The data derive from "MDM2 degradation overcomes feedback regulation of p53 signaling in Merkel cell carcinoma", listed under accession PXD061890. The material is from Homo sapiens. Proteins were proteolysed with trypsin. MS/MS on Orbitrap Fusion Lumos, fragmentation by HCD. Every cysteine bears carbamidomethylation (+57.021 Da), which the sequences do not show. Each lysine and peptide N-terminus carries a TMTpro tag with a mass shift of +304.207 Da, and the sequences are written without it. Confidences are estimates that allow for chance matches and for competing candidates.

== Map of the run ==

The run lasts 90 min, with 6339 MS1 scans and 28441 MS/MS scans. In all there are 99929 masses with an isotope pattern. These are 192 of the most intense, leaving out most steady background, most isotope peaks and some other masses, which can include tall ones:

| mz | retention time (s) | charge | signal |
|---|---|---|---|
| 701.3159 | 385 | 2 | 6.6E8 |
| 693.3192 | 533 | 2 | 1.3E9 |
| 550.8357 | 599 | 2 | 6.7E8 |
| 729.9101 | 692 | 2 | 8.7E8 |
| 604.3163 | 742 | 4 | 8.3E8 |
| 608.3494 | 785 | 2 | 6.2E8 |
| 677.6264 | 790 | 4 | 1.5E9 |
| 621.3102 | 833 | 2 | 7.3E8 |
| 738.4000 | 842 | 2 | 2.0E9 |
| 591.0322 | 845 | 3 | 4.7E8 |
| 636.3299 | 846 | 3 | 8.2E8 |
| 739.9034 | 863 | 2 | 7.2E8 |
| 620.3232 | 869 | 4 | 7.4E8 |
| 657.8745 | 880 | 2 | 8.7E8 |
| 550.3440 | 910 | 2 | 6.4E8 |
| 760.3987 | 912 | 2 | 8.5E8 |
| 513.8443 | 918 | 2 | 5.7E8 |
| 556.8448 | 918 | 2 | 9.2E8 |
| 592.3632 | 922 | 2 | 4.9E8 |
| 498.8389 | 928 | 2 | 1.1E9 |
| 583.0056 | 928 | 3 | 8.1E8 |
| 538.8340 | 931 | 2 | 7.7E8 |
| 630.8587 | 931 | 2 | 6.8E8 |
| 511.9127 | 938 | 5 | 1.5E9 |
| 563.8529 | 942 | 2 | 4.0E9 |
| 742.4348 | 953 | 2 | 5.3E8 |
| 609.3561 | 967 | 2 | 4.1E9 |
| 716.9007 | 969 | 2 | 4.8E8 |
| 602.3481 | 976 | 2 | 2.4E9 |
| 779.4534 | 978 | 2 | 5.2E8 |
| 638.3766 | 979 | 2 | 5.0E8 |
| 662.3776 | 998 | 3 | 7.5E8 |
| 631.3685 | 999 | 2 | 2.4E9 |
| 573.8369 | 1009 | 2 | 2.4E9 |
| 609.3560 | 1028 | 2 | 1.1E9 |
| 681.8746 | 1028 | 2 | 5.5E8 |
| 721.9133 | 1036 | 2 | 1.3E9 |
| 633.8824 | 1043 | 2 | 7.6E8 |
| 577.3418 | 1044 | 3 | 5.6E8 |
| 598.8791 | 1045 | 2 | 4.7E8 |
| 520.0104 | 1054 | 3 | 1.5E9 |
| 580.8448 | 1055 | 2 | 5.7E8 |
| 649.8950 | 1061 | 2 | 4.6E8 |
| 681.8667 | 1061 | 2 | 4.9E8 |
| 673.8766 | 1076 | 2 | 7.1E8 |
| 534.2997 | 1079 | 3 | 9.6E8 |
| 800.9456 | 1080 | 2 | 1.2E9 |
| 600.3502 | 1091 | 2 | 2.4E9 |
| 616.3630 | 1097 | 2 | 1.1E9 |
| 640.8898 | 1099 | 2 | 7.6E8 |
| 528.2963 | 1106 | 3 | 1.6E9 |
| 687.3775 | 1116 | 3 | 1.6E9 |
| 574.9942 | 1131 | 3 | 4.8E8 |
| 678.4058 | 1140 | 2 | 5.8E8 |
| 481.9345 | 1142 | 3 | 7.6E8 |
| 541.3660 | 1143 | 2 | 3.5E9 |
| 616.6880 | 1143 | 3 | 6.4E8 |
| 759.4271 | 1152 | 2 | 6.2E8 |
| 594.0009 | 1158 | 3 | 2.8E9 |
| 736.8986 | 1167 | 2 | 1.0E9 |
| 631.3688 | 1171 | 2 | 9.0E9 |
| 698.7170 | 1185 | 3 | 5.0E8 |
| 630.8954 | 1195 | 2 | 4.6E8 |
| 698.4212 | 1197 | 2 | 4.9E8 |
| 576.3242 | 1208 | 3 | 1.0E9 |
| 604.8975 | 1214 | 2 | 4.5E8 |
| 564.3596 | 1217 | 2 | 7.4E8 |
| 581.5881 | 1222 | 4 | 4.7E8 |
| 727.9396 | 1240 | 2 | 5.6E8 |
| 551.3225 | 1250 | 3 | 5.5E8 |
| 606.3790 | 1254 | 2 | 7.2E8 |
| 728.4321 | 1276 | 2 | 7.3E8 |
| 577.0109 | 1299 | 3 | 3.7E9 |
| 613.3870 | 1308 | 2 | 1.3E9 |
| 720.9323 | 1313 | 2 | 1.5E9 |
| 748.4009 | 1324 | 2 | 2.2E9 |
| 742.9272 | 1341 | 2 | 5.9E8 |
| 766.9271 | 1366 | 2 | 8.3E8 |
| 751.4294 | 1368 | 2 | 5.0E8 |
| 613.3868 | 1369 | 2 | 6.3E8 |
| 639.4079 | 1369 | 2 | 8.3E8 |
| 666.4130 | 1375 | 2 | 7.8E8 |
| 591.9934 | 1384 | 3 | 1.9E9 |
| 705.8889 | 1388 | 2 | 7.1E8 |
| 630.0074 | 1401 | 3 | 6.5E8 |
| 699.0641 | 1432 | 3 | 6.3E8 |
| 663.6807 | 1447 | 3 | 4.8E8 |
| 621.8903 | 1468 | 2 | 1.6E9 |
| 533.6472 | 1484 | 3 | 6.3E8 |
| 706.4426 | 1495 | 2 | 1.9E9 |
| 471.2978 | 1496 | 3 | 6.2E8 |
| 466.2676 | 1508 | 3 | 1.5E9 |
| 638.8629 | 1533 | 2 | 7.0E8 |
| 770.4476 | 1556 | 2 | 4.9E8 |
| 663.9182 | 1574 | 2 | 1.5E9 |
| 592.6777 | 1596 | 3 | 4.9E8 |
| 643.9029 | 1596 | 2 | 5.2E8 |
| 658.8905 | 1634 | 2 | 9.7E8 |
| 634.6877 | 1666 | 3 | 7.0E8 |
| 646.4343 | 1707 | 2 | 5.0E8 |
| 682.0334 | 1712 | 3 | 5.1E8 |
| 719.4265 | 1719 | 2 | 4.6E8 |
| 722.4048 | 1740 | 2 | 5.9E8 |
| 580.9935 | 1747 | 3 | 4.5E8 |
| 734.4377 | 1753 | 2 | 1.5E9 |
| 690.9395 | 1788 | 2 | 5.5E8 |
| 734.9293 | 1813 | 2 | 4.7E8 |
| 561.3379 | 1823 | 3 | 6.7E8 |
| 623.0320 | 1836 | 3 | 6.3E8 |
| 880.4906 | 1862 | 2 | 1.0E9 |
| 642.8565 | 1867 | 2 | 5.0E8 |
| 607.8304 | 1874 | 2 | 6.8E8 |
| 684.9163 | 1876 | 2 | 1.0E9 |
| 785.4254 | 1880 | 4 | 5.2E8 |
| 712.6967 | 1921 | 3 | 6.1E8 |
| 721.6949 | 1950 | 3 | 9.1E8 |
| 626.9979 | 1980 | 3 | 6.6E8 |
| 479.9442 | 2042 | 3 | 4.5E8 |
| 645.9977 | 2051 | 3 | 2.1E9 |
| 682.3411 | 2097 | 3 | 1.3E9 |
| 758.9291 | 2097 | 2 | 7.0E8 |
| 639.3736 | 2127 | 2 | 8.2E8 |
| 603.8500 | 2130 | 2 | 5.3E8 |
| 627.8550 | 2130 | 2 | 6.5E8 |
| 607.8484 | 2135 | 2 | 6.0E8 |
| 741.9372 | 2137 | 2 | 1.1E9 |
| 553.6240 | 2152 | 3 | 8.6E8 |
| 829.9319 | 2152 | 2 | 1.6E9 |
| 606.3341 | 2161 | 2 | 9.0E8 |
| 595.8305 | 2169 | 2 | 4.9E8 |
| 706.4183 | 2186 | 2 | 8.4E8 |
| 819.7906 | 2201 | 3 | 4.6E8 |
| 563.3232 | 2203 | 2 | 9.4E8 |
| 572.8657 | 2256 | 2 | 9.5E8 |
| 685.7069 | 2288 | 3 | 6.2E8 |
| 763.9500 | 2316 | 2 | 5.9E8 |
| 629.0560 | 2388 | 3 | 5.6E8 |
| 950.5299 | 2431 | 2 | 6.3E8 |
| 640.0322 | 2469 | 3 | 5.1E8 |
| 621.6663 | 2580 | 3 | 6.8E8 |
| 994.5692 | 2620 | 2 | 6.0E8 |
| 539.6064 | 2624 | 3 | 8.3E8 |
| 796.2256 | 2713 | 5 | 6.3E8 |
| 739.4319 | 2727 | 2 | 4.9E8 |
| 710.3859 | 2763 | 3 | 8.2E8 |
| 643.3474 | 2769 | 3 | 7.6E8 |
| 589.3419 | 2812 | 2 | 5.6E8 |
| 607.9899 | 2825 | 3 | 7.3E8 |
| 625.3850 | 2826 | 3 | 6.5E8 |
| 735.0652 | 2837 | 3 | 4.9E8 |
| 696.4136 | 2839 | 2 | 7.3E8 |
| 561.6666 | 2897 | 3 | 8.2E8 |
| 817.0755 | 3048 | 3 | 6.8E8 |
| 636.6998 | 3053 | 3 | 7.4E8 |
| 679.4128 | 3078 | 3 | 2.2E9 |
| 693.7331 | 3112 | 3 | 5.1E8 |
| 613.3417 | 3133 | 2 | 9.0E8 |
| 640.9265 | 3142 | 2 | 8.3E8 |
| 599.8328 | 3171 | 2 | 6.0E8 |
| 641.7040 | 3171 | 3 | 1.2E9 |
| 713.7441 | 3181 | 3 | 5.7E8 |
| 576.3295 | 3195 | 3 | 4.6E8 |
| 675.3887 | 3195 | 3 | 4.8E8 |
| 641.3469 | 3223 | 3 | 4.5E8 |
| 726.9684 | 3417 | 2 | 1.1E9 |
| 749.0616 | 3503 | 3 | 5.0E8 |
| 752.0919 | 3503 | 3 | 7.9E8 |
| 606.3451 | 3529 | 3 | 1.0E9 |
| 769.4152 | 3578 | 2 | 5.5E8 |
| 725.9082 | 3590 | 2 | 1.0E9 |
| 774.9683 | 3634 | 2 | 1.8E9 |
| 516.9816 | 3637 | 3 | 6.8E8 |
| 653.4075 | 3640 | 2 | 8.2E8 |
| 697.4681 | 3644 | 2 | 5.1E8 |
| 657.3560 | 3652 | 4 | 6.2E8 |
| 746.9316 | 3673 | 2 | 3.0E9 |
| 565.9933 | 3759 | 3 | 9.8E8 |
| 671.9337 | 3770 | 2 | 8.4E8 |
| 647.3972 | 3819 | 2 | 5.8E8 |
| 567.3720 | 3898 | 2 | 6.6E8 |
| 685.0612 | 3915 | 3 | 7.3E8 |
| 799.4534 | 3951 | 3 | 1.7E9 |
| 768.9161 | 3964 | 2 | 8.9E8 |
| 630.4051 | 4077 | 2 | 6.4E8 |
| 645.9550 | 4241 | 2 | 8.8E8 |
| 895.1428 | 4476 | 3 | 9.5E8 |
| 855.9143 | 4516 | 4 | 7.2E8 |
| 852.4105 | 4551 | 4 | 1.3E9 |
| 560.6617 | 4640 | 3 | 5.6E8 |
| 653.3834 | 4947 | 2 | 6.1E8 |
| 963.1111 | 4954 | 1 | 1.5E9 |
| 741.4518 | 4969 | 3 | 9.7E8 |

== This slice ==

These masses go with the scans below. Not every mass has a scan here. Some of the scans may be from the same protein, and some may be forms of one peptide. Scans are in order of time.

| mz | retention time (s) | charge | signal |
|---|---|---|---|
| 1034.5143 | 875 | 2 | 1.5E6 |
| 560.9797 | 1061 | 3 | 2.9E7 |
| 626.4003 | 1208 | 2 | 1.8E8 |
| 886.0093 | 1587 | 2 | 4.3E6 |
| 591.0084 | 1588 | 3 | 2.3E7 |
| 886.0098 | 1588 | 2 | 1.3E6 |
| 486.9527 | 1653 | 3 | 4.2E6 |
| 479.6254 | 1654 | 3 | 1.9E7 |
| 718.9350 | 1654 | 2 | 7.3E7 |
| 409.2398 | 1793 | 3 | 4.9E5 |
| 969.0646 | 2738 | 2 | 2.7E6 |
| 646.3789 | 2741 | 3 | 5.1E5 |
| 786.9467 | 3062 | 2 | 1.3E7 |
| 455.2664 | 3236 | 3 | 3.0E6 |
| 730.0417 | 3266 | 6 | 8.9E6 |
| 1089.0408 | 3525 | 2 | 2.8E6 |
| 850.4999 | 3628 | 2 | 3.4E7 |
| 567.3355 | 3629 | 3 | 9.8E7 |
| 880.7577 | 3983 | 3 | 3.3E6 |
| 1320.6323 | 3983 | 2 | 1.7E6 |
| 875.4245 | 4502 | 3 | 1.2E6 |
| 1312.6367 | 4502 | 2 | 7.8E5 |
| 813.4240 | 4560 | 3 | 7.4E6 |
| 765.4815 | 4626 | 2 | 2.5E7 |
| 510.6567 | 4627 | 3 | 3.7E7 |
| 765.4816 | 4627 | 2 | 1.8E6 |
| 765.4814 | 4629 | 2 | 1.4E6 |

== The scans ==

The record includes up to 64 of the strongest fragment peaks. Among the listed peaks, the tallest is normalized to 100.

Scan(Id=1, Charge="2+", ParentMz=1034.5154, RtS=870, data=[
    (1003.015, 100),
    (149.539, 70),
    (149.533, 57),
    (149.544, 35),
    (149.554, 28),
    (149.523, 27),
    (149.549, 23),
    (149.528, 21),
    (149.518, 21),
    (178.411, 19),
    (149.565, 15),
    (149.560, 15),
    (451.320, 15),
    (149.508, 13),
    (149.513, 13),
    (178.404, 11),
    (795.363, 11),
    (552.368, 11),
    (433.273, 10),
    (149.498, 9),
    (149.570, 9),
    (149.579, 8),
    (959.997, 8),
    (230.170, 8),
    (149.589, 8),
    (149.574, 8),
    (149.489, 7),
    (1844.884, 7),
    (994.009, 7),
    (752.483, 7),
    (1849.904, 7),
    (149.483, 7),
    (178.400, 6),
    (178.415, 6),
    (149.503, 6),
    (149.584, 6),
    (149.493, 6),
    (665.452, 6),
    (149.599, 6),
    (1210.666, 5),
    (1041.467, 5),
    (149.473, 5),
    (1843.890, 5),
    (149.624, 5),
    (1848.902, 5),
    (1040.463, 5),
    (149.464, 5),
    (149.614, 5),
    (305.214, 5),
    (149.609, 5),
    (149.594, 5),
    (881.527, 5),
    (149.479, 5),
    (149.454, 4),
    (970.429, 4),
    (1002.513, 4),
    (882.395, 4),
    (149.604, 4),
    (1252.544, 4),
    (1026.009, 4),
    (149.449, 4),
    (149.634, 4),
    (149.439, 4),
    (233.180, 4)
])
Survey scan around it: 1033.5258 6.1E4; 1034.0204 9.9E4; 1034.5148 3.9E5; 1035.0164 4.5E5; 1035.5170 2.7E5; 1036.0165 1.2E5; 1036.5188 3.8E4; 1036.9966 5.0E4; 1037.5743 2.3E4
First choice: QCSDSSAM[+15.9949]ESLTK (fairly confident, 90%)
Protein: Stalled ribosome sensor GCN1 (GCN1, Q92616)
Marked peaks:
ion	m/z
y1	451.320
y2	552.368
y3	665.452
y4	752.483
y5	881.527
b1	433.273
b4	795.363
b5	882.395
b7	1040.463
b9-CH4SO	1252.544
prec-CH4SO(2+)	1002.513
prec-NH3(2+)	1026.009
cleaved tag	305.214
b7 iso1	1041.467

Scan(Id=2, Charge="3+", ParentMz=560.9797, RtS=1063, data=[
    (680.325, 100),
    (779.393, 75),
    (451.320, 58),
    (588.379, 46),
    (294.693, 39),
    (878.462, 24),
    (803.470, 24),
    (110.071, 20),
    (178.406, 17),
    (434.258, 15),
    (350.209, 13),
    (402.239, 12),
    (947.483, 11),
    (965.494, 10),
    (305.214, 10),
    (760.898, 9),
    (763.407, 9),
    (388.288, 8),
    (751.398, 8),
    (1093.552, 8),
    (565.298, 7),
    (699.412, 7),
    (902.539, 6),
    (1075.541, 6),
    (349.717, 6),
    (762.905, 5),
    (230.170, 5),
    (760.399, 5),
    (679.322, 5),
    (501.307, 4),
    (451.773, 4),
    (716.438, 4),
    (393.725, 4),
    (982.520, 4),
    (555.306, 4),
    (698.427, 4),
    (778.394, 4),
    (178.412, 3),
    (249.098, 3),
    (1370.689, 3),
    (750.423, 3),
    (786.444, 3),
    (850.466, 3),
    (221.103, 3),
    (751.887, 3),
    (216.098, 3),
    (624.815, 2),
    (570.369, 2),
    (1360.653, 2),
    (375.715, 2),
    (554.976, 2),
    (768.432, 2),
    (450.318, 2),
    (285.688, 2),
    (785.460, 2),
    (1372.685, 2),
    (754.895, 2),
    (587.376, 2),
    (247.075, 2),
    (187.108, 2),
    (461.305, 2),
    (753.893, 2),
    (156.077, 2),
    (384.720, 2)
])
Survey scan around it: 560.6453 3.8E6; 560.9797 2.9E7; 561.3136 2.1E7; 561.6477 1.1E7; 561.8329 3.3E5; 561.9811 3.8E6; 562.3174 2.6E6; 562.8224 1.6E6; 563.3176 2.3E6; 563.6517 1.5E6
First choice: EMDVVSQHK (confident, 99%)
Protein: Stalled ribosome sensor GCN1 (GCN1, Q92616)
Marked peaks:
ion	m/z
y1	451.320
y2	588.379
y2(2+)	294.693
y3	716.438
y4	803.470
y4(2+)	402.239
y5	902.539
y5(2+)	451.773
y6(2+)	501.307
b1	434.258
b2	565.298
b3	680.325
b4	779.393
b5	878.462
b6	965.494
b7	1093.552
y2-H2O	570.369
y3-H2O	698.427
y3-NH3	699.412
y3-NH3(2+)	350.209
y4-H2O	785.460
y4-NH3	786.444
y4-NH3(2+)	393.725
b6-H2O	947.483
b7-H2O	1075.541
a4	751.398
a5	850.466
prec-H2O(3+)	554.976
prec-NH3(3+)	555.306
internal VS	187.108
internal SQ	216.098
internal MD	247.075
imm. H	110.071
cleaved tag	305.214

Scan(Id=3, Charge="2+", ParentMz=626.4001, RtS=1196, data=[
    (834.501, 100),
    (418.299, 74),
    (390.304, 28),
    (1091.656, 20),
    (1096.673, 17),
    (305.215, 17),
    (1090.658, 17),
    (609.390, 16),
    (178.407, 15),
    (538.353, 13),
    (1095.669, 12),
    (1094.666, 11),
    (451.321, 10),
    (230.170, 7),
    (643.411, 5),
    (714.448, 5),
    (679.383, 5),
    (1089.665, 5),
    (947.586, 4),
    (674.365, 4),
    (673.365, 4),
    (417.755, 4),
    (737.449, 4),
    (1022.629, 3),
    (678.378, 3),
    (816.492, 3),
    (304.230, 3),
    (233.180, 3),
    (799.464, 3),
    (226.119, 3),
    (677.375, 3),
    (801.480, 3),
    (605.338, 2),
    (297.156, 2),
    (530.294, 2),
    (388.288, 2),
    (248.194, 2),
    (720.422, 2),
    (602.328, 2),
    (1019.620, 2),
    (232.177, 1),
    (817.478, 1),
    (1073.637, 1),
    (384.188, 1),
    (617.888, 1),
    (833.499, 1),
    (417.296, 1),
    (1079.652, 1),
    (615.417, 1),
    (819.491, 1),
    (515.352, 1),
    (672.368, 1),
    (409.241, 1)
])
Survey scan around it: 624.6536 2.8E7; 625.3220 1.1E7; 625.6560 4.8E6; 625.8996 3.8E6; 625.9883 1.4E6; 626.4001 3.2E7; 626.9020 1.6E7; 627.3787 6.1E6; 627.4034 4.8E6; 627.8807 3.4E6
First choice: LGAPASK (tentative, 55%)
Protein: Chitinase-3-like protein 1 (CHI3L1, P36222) (or a close relative), if the peptide is right
Marked peaks:
ion	m/z
y1	451.321
y2	538.353
y3	609.390
y6	834.501
y6(2+)	417.755
b1	418.299
b4	643.411
b5	714.448
b6	801.480
y6-H2O	816.492
y6-NH3	817.478
y6-NH3(2+)	409.241
a1	390.304
a4	615.417
prec-NH3(2+)	617.888
internal GAP	226.119
internal GAPA	297.156
cleaved tag	305.215

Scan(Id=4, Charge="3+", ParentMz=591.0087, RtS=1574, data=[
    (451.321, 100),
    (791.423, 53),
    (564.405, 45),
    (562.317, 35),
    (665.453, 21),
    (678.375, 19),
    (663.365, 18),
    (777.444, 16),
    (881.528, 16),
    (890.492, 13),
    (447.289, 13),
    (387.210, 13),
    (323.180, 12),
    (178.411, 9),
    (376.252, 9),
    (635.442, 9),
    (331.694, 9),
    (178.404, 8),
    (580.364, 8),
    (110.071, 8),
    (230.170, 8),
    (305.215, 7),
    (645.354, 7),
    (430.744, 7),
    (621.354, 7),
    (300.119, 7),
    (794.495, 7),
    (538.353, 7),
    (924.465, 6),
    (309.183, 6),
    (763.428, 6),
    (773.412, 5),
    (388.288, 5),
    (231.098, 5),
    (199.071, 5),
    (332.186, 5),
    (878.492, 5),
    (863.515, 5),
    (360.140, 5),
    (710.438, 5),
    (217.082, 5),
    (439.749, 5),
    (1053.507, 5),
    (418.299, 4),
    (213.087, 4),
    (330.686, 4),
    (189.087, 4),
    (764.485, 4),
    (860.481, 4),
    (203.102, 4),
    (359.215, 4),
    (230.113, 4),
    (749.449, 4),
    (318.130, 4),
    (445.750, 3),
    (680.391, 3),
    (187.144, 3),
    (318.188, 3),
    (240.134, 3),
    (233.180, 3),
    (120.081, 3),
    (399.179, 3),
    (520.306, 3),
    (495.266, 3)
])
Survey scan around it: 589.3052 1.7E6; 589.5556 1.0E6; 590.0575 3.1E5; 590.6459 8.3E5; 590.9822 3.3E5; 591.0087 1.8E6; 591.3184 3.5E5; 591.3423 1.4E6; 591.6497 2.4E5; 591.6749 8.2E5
First choice: AADTQVSETLK (confident, 99%)
Protein: Stalled ribosome sensor GCN1 (GCN1, Q92616)
Marked peaks:
ion	m/z
y1	451.321
y2	564.405
y3	665.453
y4	794.495
y5	881.528
b1	376.252
b2	447.289
b3	562.317
b4	663.365
b5	791.423
b6	890.492
y5-H2O	863.515
b4-H2O	645.354
b5-H2O	773.412
a5	763.428
internal DT-CO	189.087
internal DT-H2O	199.071
internal ET-CO	203.102
internal ET-H2O	213.087
internal DT	217.082
internal TQ	230.113
internal ET	231.098
internal SET-H2O	300.119
internal SET	318.130
cleaved tag	305.215

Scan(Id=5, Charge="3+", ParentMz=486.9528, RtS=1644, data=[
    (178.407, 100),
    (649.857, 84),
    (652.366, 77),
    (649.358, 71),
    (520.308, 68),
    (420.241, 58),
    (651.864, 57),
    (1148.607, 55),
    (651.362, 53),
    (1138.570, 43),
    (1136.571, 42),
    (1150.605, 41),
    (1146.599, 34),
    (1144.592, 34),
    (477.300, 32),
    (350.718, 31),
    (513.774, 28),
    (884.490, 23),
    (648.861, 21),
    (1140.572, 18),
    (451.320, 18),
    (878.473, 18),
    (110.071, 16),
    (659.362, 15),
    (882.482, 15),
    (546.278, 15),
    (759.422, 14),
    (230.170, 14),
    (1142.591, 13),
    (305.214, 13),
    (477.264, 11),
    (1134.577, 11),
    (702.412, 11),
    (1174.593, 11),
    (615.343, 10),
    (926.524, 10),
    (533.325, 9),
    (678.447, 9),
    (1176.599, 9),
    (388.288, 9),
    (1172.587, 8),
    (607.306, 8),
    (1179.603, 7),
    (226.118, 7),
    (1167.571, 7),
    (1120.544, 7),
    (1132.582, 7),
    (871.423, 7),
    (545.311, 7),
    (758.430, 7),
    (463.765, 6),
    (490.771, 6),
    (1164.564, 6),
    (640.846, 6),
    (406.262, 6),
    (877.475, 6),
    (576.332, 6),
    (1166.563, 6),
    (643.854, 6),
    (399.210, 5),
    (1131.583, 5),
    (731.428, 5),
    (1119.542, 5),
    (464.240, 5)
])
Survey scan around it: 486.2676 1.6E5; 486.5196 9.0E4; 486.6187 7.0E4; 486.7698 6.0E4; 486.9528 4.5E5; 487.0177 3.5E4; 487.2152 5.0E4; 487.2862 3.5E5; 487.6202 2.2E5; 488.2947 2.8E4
First choice: DLPEGAVK plus a sodium ion in place of a proton (+21.982 Da), site not determined (doubtful, 30%)
Protein: Stalled ribosome sensor GCN1 (GCN1, Q92616), if the peptide is right
Marked peaks:
ion	m/z
y1	451.320
y4	678.447
y6	926.524
y6(2+)	463.765
y7(2+)	520.308
b1	420.241
b2	533.325
cleaved tag	305.214

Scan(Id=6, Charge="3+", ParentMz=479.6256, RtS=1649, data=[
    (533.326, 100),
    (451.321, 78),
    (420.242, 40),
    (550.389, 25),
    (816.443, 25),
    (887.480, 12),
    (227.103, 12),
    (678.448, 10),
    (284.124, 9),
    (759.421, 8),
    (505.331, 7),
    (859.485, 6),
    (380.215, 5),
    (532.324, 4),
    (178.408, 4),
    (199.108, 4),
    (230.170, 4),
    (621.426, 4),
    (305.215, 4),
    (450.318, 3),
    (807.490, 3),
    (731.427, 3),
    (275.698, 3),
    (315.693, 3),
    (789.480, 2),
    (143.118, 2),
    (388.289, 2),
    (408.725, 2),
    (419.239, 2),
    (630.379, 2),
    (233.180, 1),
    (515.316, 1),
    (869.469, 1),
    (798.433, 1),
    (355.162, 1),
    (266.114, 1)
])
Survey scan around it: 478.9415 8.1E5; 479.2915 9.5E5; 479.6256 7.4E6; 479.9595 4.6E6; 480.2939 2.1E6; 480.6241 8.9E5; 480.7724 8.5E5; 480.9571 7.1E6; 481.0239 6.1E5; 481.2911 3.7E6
First choice: DLPEGAVK (confident, 99%)
Protein: Stalled ribosome sensor GCN1 (GCN1, Q92616)
Marked peaks:
ion	m/z
y1	451.321
y2	550.389
y2(2+)	275.698
y3	621.426
y4	678.448
y5	807.490
b1	420.242
b2	533.326
b3	630.379
b4	759.421
b5	816.443
b6	887.480
y5-H2O	789.480
b2-H2O	515.316
b5-H2O	798.433
b6-H2O	869.469
a2	505.331
a4	731.427
a6	859.485
internal PE-CO	199.108
internal PE	227.103
internal PEG-H2O	266.114
internal PEG	284.124
internal PEGA	355.162
cleaved tag	305.215

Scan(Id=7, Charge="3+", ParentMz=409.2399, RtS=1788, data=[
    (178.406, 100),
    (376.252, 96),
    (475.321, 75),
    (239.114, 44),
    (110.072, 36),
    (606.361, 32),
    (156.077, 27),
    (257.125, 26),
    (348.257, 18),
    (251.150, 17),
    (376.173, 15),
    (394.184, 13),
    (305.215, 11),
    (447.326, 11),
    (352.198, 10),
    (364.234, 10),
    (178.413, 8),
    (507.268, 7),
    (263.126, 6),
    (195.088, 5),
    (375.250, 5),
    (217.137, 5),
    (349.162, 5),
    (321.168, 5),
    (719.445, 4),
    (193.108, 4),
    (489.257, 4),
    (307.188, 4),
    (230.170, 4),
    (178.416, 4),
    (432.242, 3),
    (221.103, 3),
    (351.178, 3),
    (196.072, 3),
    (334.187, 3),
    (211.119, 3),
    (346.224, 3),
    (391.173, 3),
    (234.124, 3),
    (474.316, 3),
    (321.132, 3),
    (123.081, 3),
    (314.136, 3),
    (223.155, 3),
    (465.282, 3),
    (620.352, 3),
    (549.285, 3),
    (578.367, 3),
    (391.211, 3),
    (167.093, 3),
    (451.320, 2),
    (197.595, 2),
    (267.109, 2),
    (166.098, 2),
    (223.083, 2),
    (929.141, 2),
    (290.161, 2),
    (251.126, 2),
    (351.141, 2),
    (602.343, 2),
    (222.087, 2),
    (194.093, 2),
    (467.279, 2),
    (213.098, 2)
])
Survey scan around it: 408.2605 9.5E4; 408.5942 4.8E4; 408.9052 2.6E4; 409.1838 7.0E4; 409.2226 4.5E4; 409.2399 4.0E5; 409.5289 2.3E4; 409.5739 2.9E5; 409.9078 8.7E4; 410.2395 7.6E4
First choice: AVMLLHTH (confident, 99%)
Protein: Stalled ribosome sensor GCN1 (GCN1, Q92616)
Marked peaks:
ion	m/z
y1	156.077
y2	257.125
y3	394.184
y3(2+)	197.595
y4	507.268
y5	620.352
b1	376.252
b2	475.321
b3	606.361
b4	719.445
y2-H2O	239.114
y3-H2O	376.173
y4-H2O	489.257
y5-H2O	602.343
a1	348.257
a2	447.326
a3	578.367
internal LH-CO	223.155
internal LH	251.150
internal LHT-H2O	334.187
internal LHT	352.198
internal LLH	364.234
internal LLHT	465.282
imm. H	110.072
cleaved tag	305.215

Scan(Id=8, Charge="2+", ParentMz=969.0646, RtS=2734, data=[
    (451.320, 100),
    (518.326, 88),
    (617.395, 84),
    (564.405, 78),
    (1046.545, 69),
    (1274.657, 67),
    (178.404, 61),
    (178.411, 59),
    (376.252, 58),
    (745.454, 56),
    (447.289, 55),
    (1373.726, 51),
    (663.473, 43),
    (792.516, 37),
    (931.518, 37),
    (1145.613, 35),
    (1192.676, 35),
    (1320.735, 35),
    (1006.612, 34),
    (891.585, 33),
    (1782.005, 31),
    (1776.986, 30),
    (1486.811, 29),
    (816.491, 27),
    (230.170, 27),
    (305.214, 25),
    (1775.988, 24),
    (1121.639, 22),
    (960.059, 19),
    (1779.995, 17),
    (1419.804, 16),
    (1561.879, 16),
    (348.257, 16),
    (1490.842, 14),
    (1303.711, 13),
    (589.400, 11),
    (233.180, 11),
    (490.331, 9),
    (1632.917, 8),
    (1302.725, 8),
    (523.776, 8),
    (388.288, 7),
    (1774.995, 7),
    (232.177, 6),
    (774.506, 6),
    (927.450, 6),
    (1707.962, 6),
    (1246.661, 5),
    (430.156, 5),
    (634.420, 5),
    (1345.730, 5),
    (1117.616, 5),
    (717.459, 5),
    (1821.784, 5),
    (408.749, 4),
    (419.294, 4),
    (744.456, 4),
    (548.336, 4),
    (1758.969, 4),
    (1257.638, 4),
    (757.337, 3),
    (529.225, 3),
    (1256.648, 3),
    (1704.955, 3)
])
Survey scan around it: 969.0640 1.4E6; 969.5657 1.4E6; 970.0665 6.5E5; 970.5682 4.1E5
First choice: AAAVQADDVEVLK (confident, 99%)
Protein: Integrator complex subunit 1 (INTS1, Q8N201)
Marked peaks:
ion	m/z
y1	451.320
y2	564.405
y3	663.473
y4	792.516
y5	891.585
y6	1006.612
y7	1121.639
y8	1192.676
y9	1320.735
y10	1419.804
y11	1490.842
y12	1561.879
b1	376.252
b2	447.289
b3	518.326
b4	617.395
b5	745.454
b6	816.491
b7	931.518
b8	1046.545
b9	1145.613
b10	1274.657
b11	1373.726
b12	1486.811
y4-H2O	774.506
y9-H2O	1302.725
y9-NH3	1303.711
b10-H2O	1256.648
b10-NH3	1257.638
a1	348.257
a2	419.294
a3	490.331
a4	589.400
a5	717.459
a9	1117.616
a10	1246.661
a11	1345.730
prec-H2O(2+)	960.059
internal QADD	430.156
cleaved tag	305.214

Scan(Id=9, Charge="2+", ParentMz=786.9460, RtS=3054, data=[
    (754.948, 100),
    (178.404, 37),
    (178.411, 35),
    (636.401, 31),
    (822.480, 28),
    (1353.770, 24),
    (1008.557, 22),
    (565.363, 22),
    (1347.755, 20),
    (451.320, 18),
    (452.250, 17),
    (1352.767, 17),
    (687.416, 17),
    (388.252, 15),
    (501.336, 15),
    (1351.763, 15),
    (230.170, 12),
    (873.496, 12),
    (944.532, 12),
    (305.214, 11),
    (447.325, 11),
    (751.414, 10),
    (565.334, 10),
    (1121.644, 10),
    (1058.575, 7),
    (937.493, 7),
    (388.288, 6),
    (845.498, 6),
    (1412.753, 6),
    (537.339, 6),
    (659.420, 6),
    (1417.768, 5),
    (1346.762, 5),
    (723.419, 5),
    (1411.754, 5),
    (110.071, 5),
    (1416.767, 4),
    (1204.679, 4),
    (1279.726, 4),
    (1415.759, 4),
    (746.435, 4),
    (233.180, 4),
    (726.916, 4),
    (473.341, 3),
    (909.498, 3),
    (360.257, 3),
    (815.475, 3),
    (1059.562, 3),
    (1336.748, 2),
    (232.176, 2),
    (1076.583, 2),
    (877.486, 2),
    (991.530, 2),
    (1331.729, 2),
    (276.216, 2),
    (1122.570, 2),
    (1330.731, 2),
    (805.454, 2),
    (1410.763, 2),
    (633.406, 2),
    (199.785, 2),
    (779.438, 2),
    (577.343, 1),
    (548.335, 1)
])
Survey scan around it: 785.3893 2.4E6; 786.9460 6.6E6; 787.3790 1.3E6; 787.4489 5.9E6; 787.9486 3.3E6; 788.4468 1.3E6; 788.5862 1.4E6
First choice: M[+15.9949]IWWANK (confident, 99%)
Protein: Stalled ribosome sensor GCN1 (GCN1, Q92616)
Marked peaks:
ion	m/z
y1	451.320
y2	565.363
y3	636.401
y4	822.480
y5	1008.557
y6	1121.644
b1	452.250
b2	565.334
b3	751.414
b4	937.493
b6	1122.570
y2-NH3	548.335
y4-NH3	805.454
y5-NH3	991.530
b2-CH4SO	501.336
b3-CH4SO	687.416
b4-CH4SO	873.496
b5-CH4SO	944.532
b6-CH4SO	1058.575
a2	537.339
a3	723.419
a4	909.498
prec-CH4SO(2+)	754.948
cleaved tag	305.214

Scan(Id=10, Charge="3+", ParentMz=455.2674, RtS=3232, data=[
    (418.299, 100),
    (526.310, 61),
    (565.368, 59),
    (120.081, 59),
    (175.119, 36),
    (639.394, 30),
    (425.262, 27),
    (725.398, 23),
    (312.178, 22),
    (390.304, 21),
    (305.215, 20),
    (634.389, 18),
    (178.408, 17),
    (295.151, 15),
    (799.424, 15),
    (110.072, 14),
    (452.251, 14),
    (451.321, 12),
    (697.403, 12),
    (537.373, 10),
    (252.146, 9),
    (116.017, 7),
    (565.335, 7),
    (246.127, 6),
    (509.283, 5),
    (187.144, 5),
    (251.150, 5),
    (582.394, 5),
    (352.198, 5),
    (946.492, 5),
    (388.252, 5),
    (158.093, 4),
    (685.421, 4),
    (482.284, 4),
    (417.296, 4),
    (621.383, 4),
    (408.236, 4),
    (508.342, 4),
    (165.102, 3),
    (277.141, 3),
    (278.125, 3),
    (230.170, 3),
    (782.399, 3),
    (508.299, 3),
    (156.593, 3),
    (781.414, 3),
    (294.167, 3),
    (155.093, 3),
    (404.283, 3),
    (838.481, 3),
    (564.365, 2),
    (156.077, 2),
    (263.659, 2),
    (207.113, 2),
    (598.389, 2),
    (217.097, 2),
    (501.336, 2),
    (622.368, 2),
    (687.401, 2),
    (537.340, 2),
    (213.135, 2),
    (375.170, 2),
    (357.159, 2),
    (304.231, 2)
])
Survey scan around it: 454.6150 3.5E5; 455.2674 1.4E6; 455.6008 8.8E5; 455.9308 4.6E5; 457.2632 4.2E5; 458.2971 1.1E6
First choice: LFCLTLHR (confident, 99%)
Protein: Stalled ribosome sensor GCN1 (GCN1, Q92616)
Marked peaks:
ion	m/z
y1	175.119
y2	312.178
y2(2+)	156.593
y3	425.262
y3(2+)	213.135
y4	526.310
y4(2+)	263.659
y5	639.394
y6	799.424
y7	946.492
b1	418.299
b2	565.368
b3	725.398
b4	838.481
y1-NH3	158.093
y2-H2O	294.167
y2-NH3	295.151
y3-NH3	408.236
y4-H2O	508.299
y4-NH3	509.283
y5-H2O	621.383
y5-NH3	622.368
y6-H2O	781.414
y6-NH3	782.399
a1	390.304
a2	537.373
a3	697.403
internal LH	251.150
internal TLH	352.198
internal CLT-H2O	357.159
internal CLT	375.170
imm. H	110.072
imm. F	120.081
cleaved tag	305.215

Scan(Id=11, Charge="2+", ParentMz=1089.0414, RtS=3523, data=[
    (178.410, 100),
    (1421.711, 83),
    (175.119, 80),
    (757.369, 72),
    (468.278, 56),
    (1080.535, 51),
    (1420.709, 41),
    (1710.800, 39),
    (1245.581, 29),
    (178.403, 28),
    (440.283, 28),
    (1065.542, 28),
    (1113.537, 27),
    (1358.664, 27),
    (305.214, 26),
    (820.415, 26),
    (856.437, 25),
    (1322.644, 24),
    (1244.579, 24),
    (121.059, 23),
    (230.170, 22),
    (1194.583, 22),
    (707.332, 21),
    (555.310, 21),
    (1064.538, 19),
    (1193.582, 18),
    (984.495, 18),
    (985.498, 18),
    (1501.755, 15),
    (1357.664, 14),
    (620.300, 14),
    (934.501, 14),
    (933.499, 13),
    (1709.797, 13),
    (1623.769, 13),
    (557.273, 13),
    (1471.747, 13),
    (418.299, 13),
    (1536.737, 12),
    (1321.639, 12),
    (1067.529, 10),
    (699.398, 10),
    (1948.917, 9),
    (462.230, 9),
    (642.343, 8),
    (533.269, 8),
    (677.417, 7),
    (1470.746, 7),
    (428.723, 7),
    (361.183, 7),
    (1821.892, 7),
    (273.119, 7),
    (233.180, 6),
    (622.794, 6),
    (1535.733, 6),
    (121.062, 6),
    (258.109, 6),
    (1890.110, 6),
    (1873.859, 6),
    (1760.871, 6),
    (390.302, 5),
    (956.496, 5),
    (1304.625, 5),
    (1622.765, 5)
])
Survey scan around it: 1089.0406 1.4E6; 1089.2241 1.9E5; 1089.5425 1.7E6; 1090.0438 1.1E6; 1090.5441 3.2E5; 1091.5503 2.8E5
First choice: YSSDVQEMILSSATADR (confident, 99%)
Protein: Stalled ribosome sensor GCN1 (GCN1, Q92616)
Marked peaks:
ion	m/z
y1	175.119
y3	361.183
y4	462.230
y5	533.269
y6	620.300
y7	707.332
y8	820.415
y9	933.499
y10	1064.538
y11	1193.582
y12	1321.639
y13	1420.709
y14	1535.733
y15	1622.765
y16	1709.797
b1	468.278
b2	555.310
b3	642.343
b4	757.369
b5	856.437
b6	984.495
b7	1113.537
b8	1244.579
b9	1357.664
b10	1470.746
y2-NH3	273.119
y12-NH3	1304.625
a1	440.283
a6	956.496
prec-NH3(2+)	1080.535
internal QE	258.109
cleaved tag	305.214
y9 iso1	934.501
b6 iso1	985.498
y11 iso1	1194.583
b8 iso1	1245.581

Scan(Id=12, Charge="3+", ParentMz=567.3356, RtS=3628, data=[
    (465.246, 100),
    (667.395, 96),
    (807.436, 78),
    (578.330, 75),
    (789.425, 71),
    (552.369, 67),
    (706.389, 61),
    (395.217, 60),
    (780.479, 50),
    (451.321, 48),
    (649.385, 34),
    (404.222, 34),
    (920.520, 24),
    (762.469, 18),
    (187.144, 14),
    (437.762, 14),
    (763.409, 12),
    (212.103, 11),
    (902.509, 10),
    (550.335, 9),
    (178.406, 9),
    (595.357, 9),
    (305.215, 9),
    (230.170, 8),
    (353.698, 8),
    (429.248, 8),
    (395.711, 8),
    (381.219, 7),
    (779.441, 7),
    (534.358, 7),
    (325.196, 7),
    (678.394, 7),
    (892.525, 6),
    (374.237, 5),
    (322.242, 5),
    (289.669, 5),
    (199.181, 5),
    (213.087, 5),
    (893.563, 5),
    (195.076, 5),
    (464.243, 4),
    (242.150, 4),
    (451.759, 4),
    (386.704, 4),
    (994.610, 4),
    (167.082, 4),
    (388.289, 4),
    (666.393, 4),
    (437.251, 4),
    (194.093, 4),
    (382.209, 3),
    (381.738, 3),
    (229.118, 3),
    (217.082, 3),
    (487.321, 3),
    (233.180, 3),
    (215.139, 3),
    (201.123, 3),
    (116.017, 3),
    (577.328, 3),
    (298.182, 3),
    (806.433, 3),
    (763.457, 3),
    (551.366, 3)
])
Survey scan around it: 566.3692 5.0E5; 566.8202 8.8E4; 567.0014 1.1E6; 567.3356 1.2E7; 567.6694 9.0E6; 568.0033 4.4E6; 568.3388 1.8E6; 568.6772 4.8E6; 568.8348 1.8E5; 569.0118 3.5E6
First choice: CLQTLLDTK (confident, 99%)
Protein: Stalled ribosome sensor GCN1 (GCN1, Q92616)
Marked peaks:
ion	m/z
y1	451.321
y2	552.369
y3	667.395
y4	780.479
y5	893.563
y6	994.610
b1	465.246
b2	578.330
b3	706.389
b4	807.436
b5	920.520
y2-H2O	534.358
y3-H2O	649.385
y3-H2O(2+)	325.196
y4-H2O	762.469
y4-NH3	763.457
y4-H2O(2+)	381.738
b4-H2O	789.425
b5-H2O	902.509
a1	437.251
a2	550.335
a3	678.394
a4	779.441
a5	892.525
internal TL-CO	187.144
internal LD-CO	201.123
internal TL	215.139
internal DT	217.082
internal LD	229.118
internal LQ	242.150
cleaved tag	305.215

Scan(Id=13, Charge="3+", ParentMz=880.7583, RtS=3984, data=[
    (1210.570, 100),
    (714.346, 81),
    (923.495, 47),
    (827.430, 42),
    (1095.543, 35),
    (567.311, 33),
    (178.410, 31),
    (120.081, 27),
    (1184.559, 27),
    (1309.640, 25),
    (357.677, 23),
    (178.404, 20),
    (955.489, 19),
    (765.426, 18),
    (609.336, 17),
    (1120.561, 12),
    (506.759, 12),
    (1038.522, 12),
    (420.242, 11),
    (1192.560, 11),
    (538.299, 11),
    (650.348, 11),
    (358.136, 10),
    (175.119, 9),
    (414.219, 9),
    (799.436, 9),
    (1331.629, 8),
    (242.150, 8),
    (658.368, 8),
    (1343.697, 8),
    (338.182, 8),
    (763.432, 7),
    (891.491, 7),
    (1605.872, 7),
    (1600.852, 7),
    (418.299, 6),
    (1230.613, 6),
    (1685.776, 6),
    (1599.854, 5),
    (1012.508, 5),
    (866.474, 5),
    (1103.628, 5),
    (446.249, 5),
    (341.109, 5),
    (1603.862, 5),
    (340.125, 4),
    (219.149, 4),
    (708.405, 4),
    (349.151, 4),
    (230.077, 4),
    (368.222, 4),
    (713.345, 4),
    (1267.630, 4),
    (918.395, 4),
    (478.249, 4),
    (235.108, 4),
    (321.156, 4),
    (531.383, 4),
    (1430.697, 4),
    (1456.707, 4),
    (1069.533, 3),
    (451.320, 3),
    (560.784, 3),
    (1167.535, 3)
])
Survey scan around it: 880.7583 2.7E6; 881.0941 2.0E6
First choice: DFM[+15.9949]IQGGDFVN[+0.9840]GDGTGVASIYR (confident, 99%)
Protein: Peptidyl-prolyl cis-trans isomerase H (PPIH, O43447)
Marked peaks:
ion	m/z
y1	175.119
y2	338.182
y4	538.299
y5	609.336
y6	708.405
y7	765.426
y8	866.474
y9	923.495
y10	1038.522
y11	1095.543
y12	1210.570
y13	1309.640
y14	1456.707
y17	1685.776
b1	420.242
b2	567.311
b3	714.346
b4	827.430
b5	955.489
b6	1012.508
b7	1069.533
b8	1184.559
b9	1331.629
b10	1430.697
y2-NH3	321.156
y12-H2O	1192.560
b3-CH4SO	650.348
b4-CH4SO	763.432
b5-CH4SO	891.491
b8-CH4SO	1120.561
b8-NH3	1167.535
b9-CH4SO	1267.630
a4	799.436
internal GGD	230.077
internal IQ	242.150
internal QGGD	358.136
imm. F	120.081

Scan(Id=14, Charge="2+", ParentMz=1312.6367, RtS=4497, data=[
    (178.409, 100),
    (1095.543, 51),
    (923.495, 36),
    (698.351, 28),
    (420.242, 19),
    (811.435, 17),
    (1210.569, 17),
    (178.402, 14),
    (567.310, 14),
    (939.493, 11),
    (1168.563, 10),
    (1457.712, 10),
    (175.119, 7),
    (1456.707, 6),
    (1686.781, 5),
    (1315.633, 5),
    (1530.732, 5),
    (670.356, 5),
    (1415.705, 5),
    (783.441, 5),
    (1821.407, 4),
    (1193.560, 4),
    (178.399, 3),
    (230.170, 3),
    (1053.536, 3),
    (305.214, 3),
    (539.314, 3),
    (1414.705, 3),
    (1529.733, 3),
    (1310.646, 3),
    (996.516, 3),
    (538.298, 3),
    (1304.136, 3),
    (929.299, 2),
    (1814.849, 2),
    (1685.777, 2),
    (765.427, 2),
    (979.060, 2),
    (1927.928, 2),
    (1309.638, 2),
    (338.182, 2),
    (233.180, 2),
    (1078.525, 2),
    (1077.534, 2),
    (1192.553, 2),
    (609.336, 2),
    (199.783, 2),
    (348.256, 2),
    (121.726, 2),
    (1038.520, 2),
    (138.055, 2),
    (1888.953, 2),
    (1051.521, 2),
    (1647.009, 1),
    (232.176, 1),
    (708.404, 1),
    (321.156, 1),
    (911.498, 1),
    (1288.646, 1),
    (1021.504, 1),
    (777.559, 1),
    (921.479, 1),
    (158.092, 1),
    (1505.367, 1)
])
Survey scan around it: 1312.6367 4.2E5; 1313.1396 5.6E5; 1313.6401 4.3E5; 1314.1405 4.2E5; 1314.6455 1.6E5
Against scan 13, the neutral mass is about 15.99 Da lighter. Shared peaks include that scan's y7, y9, y10, y11, y12, y13, y14 and y17. Shifted by that mass: that scan's b3 to 698.351, b4 to 811.435, b5 to 939.493, b6 to 996.516, b7 to 1053.536.
First choice: DFMIQGGDFVN[+0.9840]GDGTGVASIYR (confident, 99%)
Protein: Peptidyl-prolyl cis-trans isomerase H (PPIH, O43447)
Marked peaks:
ion	m/z
y1	175.119
y2	338.182
y4	538.298
y5	609.336
y6	708.404
y7	765.427
y9	923.495
y10	1038.520
y11	1095.543
y12	1210.569
y13	1309.638
y14	1456.707
y17	1685.777
b1	420.242
b2	567.310
b3	698.351
b4	811.435
b5	939.493
b6	996.516
b7	1053.536
b8	1168.563
b9	1315.633
b10	1414.705
b11	1529.733
y1-NH3	158.092
y2-NH3	321.156
y10-NH3	1021.504
y11-H2O	1077.534
y11-NH3	1078.525
y12-H2O	1192.553
b5-H2O	921.479
a2	539.314
a3	670.356
a4	783.441
a5	911.498
cleaved tag	305.214
y13 iso1	1310.646
b10 iso1	1415.705
y14 iso1	1457.712
b11 iso1	1530.732

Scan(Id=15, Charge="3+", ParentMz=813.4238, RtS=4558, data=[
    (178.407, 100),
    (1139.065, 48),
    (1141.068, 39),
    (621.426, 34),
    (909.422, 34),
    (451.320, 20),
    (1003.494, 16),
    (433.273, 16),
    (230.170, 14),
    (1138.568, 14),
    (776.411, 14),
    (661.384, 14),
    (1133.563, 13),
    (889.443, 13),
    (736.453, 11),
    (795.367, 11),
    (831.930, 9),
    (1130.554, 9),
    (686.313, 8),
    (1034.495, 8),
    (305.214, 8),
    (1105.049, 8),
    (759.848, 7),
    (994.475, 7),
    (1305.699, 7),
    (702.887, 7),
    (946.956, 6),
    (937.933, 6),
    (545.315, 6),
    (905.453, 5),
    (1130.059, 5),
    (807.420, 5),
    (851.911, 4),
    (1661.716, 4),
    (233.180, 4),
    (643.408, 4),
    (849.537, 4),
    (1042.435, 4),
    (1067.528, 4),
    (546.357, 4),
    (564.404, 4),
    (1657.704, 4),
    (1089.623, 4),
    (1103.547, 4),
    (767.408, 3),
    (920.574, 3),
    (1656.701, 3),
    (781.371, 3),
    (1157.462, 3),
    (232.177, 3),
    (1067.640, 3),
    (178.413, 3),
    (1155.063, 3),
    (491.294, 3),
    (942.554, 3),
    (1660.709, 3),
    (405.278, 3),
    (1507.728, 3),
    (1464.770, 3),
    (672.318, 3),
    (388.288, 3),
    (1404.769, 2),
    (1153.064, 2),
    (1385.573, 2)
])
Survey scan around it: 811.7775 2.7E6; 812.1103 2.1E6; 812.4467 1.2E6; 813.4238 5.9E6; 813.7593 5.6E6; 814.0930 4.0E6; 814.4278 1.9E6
First choice: QLDDEEVSEFALDGLK, carrying a sodium ion in place of a proton (+21.982 Da) at an undetermined site (fairly confident, 90%)
Protein: Stalled ribosome sensor GCN1 (GCN1, Q92616)
Marked peaks:
ion	m/z
y1	451.320
y2	564.404
y3	621.426
y4	736.453
y5	849.537
y6	920.574
y7	1067.640
y9	1305.699
y10	1404.769
y10(2+)	702.887
y11(2+)	767.408
y12(2+)	831.930
y13(2+)	889.443
y14(2+)	946.956
y15(2+)	1003.494
b1	433.273
b2	546.357
b3	661.384
b4	776.411
b5	905.453
b6	1034.495
b7	1133.563
a1	405.278
prec-H2O(3+)	807.420
cleaved tag	305.214

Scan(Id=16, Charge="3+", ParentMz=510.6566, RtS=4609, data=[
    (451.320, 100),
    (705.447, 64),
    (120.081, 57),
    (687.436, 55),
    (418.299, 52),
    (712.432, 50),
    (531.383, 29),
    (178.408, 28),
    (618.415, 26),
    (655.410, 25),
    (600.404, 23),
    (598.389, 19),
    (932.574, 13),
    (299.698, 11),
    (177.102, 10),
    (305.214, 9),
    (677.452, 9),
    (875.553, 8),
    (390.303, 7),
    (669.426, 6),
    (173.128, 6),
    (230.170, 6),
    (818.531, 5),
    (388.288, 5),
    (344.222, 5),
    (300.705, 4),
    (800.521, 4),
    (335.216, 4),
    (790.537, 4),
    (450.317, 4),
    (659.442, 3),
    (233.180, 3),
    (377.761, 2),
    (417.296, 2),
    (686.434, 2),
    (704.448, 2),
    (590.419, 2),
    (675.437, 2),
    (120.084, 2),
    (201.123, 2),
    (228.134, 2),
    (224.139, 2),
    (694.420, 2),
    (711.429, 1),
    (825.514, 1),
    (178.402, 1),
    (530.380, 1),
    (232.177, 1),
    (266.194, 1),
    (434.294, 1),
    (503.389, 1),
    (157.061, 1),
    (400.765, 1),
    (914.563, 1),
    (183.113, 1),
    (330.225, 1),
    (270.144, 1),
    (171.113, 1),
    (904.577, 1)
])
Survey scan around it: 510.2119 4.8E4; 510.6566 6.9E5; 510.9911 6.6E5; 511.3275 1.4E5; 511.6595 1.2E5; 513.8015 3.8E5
First choice: LLSSLGGFK (confident, 99%)
Protein: Stalled ribosome sensor GCN1 (GCN1, Q92616)
Marked peaks:
ion	m/z
y1	451.320
y2	598.389
y2(2+)	299.698
y3	655.410
y4	712.432
y5	825.514
b1	418.299
b2	531.383
b3	618.415
b4	705.447
b5	818.531
b6	875.553
b7	932.574
y1-NH3	434.294
y4-H2O	694.420
b3-H2O	600.404
b4-H2O	687.436
b5-H2O	800.521
b7-H2O	914.563
a1	390.303
a2	503.389
a3	590.419
a4	677.452
a5	790.537
a7	904.577
internal LG	171.113
internal LS-CO	173.128
internal LS-H2O	183.113
internal LS	201.123
internal LGG	228.134
imm. F	120.081
cleaved tag	305.214

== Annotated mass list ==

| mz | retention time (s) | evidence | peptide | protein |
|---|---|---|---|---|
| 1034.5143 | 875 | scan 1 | QCSDSSAM[+15.9949]ESLTK | GCN1 |
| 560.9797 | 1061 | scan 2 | EMDVVSQHK | GCN1 |
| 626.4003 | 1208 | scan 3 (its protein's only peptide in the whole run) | LGAPASK (uncertain) | CHI3L1 (or a close relative), if the peptide is right (rests on one peptide) |
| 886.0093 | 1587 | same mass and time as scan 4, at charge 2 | AADTQVSETLK | GCN1 |
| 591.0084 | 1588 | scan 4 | AADTQVSETLK | GCN1 |
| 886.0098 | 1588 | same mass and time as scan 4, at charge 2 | AADTQVSETLK | GCN1 |
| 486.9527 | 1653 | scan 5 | DLPEGAVK + a sodium ion in place of a proton (+21.982 Da) (site open) (only a guess) | GCN1, if the peptide is right |
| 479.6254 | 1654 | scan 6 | DLPEGAVK | GCN1 |
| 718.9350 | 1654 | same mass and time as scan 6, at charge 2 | DLPEGAVK | GCN1 |
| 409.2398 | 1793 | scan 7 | AVMLLHTH | GCN1 |
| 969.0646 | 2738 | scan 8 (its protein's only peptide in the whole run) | AAAVQADDVEVLK | INTS1 (rests on one peptide) |
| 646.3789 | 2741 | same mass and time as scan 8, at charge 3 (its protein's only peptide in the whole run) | AAAVQADDVEVLK | INTS1 (rests on one peptide) |
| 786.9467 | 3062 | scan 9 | M[+15.9949]IWWANK | GCN1 |
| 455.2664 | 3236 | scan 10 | LFCLTLHR | GCN1 |
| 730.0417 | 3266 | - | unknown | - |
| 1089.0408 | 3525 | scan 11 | YSSDVQEMILSSATADR | GCN1 |
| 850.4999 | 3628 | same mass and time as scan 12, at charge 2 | CLQTLLDTK | GCN1 |
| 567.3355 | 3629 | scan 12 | CLQTLLDTK | GCN1 |
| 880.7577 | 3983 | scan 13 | DFM[+15.9949]IQGGDFVN[+0.9840]GDGTGVASIYR | PPIH |
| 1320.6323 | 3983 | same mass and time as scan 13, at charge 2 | DFM[+15.9949]IQGGDFVN[+0.9840]GDGTGVASIYR | PPIH |
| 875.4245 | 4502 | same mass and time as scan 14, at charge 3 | DFMIQGGDFVN[+0.9840]GDGTGVASIYR | PPIH |
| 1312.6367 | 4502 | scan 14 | DFMIQGGDFVN[+0.9840]GDGTGVASIYR | PPIH |
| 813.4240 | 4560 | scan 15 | QLDDEEVSEFALDGLK with a sodium ion in place of a proton (+21.982 Da) (unlocalised) | GCN1 |
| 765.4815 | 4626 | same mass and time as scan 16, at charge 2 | LLSSLGGFK | GCN1 |
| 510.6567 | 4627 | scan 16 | LLSSLGGFK | GCN1 |
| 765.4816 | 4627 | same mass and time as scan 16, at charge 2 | LLSSLGGFK | GCN1 |
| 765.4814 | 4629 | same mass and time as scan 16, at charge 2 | LLSSLGGFK | GCN1 |

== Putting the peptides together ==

- Scans 1, 2, 4, 6, 7, 9, 10, 11, 12, 15 and 16: 11 peptides of Stalled ribosome sensor GCN1 (GCN1, Q92616). These scans cover residues 2-12, 41-48, 53-60, 212-220, 328-340, 591-599, 950-957, 1595-1603, 2051-2066, 2505-2521 and 2573-2579 of its 2671 residues. Scan 5 may belong here too.